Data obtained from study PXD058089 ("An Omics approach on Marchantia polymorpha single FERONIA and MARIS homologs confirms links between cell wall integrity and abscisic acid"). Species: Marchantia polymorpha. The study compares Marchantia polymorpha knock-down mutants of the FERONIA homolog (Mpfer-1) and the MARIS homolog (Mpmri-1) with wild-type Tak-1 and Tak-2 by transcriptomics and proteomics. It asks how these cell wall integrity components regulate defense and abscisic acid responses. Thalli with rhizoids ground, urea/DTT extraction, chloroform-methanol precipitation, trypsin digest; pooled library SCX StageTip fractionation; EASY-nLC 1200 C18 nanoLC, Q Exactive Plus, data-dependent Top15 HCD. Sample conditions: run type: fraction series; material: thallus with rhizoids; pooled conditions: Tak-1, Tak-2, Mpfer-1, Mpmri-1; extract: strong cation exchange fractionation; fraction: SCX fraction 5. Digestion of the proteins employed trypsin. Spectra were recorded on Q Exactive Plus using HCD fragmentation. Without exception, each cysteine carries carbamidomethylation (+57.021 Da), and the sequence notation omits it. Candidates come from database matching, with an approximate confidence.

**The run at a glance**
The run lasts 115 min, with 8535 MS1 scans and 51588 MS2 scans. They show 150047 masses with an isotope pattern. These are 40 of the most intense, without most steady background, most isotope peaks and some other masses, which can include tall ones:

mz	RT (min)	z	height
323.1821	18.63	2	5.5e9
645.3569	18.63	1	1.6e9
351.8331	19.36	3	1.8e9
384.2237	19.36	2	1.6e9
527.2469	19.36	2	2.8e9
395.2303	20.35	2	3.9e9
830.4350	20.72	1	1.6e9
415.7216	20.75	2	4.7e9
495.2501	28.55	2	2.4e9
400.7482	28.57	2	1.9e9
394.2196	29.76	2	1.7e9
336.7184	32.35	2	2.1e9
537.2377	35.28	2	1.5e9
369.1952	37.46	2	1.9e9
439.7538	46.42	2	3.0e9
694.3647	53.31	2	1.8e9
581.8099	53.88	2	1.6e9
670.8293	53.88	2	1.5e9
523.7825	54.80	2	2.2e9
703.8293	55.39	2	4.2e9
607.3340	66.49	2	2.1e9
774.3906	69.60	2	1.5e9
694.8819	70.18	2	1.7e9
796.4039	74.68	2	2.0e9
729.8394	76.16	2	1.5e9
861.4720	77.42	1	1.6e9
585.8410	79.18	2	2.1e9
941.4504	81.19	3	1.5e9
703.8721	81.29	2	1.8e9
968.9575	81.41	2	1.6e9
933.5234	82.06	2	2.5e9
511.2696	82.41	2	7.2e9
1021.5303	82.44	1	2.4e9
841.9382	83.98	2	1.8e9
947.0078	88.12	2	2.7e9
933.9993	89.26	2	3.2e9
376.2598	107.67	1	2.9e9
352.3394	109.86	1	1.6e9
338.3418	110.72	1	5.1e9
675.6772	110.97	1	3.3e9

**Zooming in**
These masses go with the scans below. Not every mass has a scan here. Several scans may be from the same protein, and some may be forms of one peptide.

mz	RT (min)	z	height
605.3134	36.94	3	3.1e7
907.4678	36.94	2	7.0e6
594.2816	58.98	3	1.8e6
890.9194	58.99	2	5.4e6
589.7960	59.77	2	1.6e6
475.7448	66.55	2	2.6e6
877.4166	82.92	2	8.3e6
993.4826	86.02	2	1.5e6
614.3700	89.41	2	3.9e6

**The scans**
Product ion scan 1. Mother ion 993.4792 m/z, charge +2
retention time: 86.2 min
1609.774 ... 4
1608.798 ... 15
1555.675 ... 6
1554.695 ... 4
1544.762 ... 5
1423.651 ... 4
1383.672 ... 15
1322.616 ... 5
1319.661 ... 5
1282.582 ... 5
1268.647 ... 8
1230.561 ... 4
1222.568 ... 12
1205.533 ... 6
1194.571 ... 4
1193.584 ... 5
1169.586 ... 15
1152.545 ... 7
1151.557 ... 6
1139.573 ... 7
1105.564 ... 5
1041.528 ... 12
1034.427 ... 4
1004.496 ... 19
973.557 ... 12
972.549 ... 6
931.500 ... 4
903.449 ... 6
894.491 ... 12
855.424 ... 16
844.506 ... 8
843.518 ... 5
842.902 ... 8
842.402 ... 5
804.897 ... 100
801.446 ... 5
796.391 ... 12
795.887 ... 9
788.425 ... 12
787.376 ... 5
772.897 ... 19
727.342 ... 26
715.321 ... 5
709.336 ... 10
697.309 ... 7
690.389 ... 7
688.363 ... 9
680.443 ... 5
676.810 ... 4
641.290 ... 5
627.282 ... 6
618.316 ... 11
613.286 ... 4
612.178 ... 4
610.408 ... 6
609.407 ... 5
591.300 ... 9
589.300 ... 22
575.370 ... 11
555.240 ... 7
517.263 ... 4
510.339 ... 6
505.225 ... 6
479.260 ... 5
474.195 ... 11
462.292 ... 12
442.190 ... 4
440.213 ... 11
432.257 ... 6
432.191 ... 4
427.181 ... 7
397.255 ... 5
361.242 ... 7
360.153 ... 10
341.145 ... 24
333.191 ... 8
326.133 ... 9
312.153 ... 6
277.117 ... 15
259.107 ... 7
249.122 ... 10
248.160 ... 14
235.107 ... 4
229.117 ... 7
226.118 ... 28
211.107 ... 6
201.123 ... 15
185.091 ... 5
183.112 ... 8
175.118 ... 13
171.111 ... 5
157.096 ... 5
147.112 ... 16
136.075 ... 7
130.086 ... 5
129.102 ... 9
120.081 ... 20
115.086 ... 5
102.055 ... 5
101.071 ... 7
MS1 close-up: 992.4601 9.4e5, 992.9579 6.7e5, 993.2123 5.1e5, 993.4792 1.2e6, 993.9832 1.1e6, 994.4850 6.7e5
Fragment assignments:
ion	m/z
y1	147.11
y2	248.16
y3	361.24
y4	462.29
y5	575.37
y8	894.49
y9	1041.53
y10	1169.59
y11	1268.65
y12	1383.67
y14	1608.80
y14^2+	804.90
y15^2+	855.42
b2	277.12
y1-H2O	129.10
y1-NH3	130.09
y10-H2O	1151.56
y10-NH3	1152.55
y14-CH4SO^2+	772.90
y14-H2O^2+	795.89
y14-NH3^2+	796.39
b2-H2O	259.11
b3-H2O	360.15
a1	102.06
a2	249.12
internal PQD	341.15
internal VQM[Oxidation]G	432.19
internal PQDV	440.21
internal TPQD	442.19
Q immonium	101.07
F immonium	120.08
Best hit: EFTPQDVQM[Oxidation]GFDITLTK - 99%

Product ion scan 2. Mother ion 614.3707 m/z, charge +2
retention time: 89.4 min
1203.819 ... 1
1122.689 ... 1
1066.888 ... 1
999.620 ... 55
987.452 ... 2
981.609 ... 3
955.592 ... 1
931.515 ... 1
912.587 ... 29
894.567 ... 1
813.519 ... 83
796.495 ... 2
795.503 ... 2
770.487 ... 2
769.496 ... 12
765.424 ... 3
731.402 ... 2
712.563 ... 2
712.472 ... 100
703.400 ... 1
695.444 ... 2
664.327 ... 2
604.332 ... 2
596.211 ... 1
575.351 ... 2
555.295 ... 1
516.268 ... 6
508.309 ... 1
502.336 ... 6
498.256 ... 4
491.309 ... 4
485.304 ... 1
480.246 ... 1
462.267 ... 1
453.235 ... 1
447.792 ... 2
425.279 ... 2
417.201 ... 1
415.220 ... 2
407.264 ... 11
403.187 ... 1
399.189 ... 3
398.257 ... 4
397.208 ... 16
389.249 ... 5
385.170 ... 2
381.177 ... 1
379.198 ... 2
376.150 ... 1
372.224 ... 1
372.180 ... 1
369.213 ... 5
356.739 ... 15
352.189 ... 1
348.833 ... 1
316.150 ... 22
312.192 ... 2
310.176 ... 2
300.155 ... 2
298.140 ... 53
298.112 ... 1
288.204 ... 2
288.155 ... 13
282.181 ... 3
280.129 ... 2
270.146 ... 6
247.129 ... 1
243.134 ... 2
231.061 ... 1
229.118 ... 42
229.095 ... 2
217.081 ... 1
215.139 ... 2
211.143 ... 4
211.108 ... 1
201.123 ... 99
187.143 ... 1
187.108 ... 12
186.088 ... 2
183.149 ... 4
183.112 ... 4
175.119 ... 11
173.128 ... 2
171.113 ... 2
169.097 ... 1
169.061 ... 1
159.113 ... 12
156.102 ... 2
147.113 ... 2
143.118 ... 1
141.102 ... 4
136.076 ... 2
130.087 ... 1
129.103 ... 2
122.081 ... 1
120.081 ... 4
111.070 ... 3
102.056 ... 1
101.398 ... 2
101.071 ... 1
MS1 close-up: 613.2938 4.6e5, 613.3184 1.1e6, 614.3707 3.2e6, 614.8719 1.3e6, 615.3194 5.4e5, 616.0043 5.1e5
Fragment assignments:
ion	m/z
y1	175.12
y2	288.20
y3	389.25
y4	502.34
y6	712.47
y6^2+	356.74
y7	813.52
y7^2+	407.26
y8	912.59
y9	999.62
b2	229.12
b3	316.15
b4	415.22
b5	516.27
y3-NH3	372.22
y4-NH3	485.30
y6-NH3	695.44
y7-H2O	795.50
y7-NH3	796.50
y7-H2O^2+	398.26
y8-H2O^2+	447.79
y9-H2O	981.61
y9-H2O^2+	491.31
b2-H2O	211.11
b3-H2O	298.14
b4-H2O	397.21
b5-H2O	498.26
a2	201.12
a3	288.16
internal SV-CO	159.11
internal SV-H2O	169.10
internal PL-CO	183.15
internal SV	187.11
internal LT-CO	187.14
internal PL	211.14
internal LT	215.14
internal TPL	312.19
internal TPLL	425.28
Best hit: DLSVTPLLTLR - 99%

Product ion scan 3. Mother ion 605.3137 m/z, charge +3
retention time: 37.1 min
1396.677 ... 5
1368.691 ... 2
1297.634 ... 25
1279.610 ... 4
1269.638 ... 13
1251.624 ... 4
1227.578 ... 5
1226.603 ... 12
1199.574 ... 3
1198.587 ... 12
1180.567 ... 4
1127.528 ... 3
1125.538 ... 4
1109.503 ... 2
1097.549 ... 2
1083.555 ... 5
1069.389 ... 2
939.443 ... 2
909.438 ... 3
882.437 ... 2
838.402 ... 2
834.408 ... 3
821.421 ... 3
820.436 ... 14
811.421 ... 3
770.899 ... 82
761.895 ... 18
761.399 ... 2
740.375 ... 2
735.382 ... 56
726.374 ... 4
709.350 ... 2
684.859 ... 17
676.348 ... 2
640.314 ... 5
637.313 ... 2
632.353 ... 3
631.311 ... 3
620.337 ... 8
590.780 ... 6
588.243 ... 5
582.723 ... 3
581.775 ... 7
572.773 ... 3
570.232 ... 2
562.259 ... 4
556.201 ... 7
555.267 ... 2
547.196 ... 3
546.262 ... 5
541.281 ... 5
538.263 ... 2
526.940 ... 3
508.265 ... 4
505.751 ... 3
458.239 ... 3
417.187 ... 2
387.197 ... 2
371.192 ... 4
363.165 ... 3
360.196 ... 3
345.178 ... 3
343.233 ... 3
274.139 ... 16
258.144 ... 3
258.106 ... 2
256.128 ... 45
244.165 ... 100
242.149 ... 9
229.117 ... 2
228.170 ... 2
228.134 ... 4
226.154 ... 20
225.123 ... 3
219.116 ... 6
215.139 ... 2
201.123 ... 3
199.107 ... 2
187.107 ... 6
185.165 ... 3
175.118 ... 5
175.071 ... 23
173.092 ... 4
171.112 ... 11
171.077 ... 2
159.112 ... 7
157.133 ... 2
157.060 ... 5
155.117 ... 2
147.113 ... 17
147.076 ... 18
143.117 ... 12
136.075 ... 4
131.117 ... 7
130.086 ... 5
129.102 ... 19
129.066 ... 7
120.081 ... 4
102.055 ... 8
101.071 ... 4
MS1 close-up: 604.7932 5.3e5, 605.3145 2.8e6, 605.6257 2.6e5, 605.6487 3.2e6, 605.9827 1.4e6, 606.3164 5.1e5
Fragment assignments:
ion	m/z
y1	147.11
y2	244.17
y3	343.23
y6	632.35
y7	761.40
y10	1083.56
y11^2+	620.34
y12^2+	684.86
y13^2+	735.38
y14^2+	770.90
y15^2+	820.44
b2	175.07
b3	274.14
b4	345.18
b16^2+	834.41
y1-H2O	129.10
y1-NH3	130.09
y2-H2O	226.15
y12-NH3^2+	676.35
y13-H2O^2+	726.37
y14-H2O^2+	761.90
y15-H2O^2+	811.42
b2-H2O	157.06
b3-H2O	256.13
a2	147.08
internal VA-CO	143.12
internal SV-CO	159.11
internal VA	171.11
internal AT	173.09
internal SV	187.11
internal QE	258.11
internal SVA	258.14
internal TER	387.20
Q immonium	101.07
E immonium	102.06
Best hit: SSVATERPPQETTSVPK - 99%

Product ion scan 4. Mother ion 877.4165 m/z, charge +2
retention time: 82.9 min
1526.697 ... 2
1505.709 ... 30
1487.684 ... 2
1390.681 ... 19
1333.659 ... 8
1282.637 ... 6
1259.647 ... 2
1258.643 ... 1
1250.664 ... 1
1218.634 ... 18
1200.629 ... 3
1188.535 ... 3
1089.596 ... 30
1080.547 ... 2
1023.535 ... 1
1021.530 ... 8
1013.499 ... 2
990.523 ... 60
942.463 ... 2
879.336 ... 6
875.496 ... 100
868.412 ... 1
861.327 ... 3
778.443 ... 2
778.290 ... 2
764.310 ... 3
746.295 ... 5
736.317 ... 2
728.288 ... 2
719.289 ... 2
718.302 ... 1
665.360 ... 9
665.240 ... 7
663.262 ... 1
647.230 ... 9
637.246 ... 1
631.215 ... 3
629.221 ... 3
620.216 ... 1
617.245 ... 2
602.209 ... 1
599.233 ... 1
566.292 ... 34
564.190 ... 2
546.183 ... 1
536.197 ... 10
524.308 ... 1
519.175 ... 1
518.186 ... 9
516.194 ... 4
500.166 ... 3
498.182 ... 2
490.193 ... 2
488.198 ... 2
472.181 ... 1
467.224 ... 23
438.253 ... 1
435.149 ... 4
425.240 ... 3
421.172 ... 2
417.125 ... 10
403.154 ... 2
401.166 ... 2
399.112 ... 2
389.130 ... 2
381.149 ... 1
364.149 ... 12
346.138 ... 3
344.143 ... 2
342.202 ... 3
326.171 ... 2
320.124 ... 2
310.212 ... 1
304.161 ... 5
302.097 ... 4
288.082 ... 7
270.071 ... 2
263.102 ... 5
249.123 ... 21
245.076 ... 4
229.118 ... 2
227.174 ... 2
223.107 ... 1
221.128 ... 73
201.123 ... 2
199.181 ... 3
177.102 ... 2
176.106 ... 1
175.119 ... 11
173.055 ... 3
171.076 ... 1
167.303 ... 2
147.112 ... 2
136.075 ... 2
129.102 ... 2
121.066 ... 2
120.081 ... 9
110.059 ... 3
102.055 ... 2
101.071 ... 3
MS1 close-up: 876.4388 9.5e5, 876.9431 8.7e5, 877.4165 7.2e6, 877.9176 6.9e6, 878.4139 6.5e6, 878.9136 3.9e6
Fragment assignments:
ion	m/z
y1	175.12
y2	304.16
y3	467.22
y4	566.29
y5	665.36
y6	778.44
y7	875.50
y7^2+	438.25
y8	990.52
y9	1089.60
y10	1218.63
y11	1333.66
y12	1390.68
y13	1505.71
b2	249.12
b3	364.15
b4	421.17
b5	536.20
b6	665.24
b7	764.31
b8	879.34
b11	1188.54
y10-H2O	1200.63
b3-H2O	346.14
b5-H2O	518.19
b6-H2O	647.23
b7-H2O	746.30
b8-H2O	861.33
a2	221.13
a6	637.25
a7	736.32
parent-H2O^2+	868.41
internal DG	173.06
internal EV-CO	201.12
internal EV	229.12
internal DE	245.08
internal FD	263.10
internal DGD	288.08
internal GDE	302.10
internal PLV	310.21
internal FDG	320.12
internal DPL	326.17
internal DEV	344.14
internal GDEV	401.17
internal DGDE	417.13
internal VDPL	425.24
internal FDGD	435.15
E immonium	102.06
F immonium	120.08
Y immonium	136.08
Best hit: TFDGDEVDPLVVYER - 99%

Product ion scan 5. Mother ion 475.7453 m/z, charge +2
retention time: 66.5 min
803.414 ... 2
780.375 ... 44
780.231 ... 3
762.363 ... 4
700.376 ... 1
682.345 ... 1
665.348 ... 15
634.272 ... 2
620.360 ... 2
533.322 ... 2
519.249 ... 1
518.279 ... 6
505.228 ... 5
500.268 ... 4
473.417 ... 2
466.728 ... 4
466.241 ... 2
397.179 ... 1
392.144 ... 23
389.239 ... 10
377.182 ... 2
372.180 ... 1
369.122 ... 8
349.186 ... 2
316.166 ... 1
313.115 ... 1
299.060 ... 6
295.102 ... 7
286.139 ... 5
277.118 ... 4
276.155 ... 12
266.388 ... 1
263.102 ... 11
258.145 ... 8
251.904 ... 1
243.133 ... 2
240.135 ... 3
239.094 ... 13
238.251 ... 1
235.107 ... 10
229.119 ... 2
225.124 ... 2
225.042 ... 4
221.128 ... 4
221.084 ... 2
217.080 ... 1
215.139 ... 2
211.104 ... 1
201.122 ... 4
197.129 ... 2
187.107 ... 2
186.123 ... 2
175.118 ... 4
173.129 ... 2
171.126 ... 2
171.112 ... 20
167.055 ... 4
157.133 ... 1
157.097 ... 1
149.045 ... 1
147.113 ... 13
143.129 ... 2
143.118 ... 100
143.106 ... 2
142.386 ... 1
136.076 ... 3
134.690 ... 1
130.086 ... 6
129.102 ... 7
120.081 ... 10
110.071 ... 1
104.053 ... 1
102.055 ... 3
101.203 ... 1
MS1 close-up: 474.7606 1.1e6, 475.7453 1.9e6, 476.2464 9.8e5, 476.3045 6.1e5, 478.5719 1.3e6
Fragment assignments:
ion	m/z
y1	147.11
y2	276.16
y3	389.24
y4	518.28
y5	665.35
y6	780.38
b2	171.11
b3	286.14
y1-H2O	129.10
y1-NH3	130.09
y4-H2O	500.27
y6-H2O	762.36
a2	143.12
a3	258.15
internal LD-CO	201.12
internal EI-CO	215.14
internal EI-H2O	225.12
internal LD	229.12
internal DF-CO	235.11
internal EI	243.13
internal DF	263.10
internal FE	277.12
internal DFE	392.14
internal LDFE	505.23
E immonium	102.06
F immonium	120.08
Best hit: GLDFEIEK - 99%

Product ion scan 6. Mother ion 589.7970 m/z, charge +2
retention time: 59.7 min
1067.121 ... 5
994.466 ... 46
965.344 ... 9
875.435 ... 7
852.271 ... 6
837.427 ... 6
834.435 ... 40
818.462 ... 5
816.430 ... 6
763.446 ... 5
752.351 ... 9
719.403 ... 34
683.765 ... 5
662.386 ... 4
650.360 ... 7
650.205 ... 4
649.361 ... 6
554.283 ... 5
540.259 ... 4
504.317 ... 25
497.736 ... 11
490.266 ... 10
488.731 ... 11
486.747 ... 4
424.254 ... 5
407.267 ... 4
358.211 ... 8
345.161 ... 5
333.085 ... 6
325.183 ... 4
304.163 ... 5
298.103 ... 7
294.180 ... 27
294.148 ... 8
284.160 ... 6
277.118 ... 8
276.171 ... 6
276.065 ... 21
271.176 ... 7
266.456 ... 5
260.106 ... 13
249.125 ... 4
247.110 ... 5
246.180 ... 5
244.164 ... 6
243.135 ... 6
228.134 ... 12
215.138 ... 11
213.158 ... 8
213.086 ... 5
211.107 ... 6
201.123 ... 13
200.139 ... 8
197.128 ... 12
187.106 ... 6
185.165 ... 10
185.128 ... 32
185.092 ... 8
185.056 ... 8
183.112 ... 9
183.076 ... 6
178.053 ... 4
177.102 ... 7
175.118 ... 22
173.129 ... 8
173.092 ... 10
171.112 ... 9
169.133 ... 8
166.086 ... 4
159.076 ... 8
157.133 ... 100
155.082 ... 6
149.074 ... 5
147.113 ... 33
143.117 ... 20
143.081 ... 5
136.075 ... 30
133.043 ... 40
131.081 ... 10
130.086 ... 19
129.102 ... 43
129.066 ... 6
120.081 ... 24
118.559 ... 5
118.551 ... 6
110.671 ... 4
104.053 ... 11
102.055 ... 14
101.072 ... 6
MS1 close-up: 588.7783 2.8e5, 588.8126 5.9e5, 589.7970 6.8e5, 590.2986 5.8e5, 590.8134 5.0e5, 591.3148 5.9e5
Fragment assignments:
ion	m/z
y1	147.11
y2	294.18
y3	407.27
y4	504.32
y6	662.39
y7	719.40
y8	834.44
y9	994.47
y9^2+	497.74
y10^2+	554.28
b2	185.13
b3	345.16
y1-H2O	129.10
y1-NH3	130.09
y2-H2O	276.17
y8-H2O	816.43
y9-H2O^2+	488.73
a2	157.13
internal CDG	333.09
internal PIF	358.21
F immonium	120.08
C(cam) immonium	133.04
Best hit: AICDGASPIFK - 99%

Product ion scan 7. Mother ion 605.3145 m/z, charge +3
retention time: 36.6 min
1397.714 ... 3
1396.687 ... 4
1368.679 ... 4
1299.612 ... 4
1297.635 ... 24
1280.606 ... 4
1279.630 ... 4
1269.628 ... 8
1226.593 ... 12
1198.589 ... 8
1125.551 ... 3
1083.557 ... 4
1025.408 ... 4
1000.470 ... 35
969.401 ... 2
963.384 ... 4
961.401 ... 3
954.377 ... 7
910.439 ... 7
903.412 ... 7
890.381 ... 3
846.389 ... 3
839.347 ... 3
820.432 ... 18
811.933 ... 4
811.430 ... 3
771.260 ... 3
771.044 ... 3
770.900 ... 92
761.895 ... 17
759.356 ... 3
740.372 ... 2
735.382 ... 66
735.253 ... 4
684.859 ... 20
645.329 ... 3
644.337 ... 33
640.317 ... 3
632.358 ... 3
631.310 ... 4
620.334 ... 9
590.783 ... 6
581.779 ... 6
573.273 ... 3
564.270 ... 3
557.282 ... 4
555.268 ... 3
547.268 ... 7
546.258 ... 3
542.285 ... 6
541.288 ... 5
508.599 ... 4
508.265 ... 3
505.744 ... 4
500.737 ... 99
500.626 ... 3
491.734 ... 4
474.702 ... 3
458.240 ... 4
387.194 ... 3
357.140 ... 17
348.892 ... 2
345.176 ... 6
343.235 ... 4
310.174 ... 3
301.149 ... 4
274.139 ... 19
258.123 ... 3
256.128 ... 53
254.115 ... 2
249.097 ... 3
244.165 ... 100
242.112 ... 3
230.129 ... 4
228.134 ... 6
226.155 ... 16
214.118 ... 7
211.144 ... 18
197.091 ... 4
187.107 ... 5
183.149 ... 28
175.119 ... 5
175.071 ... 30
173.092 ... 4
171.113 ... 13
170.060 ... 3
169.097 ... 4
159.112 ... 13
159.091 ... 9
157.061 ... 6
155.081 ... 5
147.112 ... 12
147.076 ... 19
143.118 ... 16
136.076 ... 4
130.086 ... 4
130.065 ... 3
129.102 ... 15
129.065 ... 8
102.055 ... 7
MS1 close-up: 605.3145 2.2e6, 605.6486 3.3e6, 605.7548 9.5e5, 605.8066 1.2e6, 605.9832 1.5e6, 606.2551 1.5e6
Same precursor as scan 3. Shared peaks include scan 3's y3, y6, y10, y11^2+, y12^2+, y13^2+, y14^2+ and y15^2+.
Fragment assignments:
ion	m/z
y1	147.11
y2	244.17
y3	343.24
y6	632.36
y10	1083.56
y10^2+	542.29
y11^2+	620.33
y12^2+	684.86
y13^2+	735.38
y14^2+	770.90
y15^2+	820.43
b2	175.07
b3	274.14
b4	345.18
y1-H2O	129.10
y1-NH3	130.09
y2-H2O	226.16
y14-H2O^2+	761.90
y15-H2O^2+	811.43
b2-H2O	157.06
b3-H2O	256.13
a2	147.08
internal VA-CO	143.12
internal AT-H2O	155.08
internal SV-CO	159.11
internal SV-H2O	169.10
internal VA	171.11
internal AT	173.09
internal SV	187.11
internal TER	387.19
E immonium	102.06
y15-H2O^2+ iso1	811.93
Best hit: SSVATERPPQETTSVPK - 99%

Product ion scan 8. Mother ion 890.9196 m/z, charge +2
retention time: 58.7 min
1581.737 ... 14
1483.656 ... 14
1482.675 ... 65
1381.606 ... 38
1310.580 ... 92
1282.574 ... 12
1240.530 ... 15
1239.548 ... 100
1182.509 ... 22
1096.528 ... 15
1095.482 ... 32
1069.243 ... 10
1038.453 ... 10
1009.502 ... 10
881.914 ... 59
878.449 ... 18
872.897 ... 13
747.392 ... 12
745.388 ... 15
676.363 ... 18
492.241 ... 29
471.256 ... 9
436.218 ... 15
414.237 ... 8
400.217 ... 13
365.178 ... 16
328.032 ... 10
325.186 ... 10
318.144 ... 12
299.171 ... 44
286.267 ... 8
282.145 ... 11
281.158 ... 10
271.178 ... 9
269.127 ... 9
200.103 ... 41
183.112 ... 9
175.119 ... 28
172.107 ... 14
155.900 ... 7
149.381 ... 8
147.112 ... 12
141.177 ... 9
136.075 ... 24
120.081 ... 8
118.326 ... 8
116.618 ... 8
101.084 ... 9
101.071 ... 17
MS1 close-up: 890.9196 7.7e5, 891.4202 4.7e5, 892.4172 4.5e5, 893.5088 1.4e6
Fragment assignments:
ion	m/z
y1	175.12
y4	492.24
y6	676.36
y7	747.39
y8	878.45
y9	1038.45
y10	1095.48
y11	1182.51
y12	1239.55
y13	1310.58
y14	1381.61
y15	1482.68
y16	1581.74
b2	200.10
b3	299.17
b4	400.22
b5	471.26
b3-H2O	281.16
b3-NH3	282.15
a1	101.07
a2	172.11
a3	271.18
parent-H2O^2+	881.91
Best hit: QAVTAAGSGCMAALSTER - 99%

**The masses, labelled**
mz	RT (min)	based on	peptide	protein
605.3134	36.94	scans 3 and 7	SSVATERPPQETTSVPK	Thioredoxin reductase (A0A176WIW9)
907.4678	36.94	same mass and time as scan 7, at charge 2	SSVATERPPQETTSVPK	Thioredoxin reductase (A0A176WIW9)
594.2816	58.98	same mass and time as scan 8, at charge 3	QAVTAAGSGCMAALSTER	Thioredoxin reductase (A0A176WIW9)
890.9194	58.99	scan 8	QAVTAAGSGCMAALSTER	Thioredoxin reductase (A0A176WIW9)
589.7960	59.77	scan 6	AICDGASPIFK	Thioredoxin reductase (A0A176WIW9)
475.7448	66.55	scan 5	GLDFEIEK	Sulfotransferase (A0AAF6BVC9)
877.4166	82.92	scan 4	TFDGDEVDPLVVYER	Sulfotransferase (A0AAF6BVC9)
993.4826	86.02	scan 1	EFTPQDVQM[Oxidation]GFDITLTK	Thioredoxin reductase (A0A176WIW9)
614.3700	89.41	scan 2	DLSVTPLLTLR	Sulfotransferase (A0AAF6BVC9)

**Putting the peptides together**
- Scans 1, 3, 6, 7 and 8: 4 peptides of Thioredoxin reductase (AXG93_4773s1310, A0A176WIW9). These scans cover residues 115-131, 269-279, 422-439 and 462-478 of its 580 residues.
- Scans 2, 4 and 5: 3 peptides of Sulfotransferase (Mp_7g02330, A0AAF6BVC9). These scans cover residues 136-150, 202-212 and 294-301 of its 339 residues.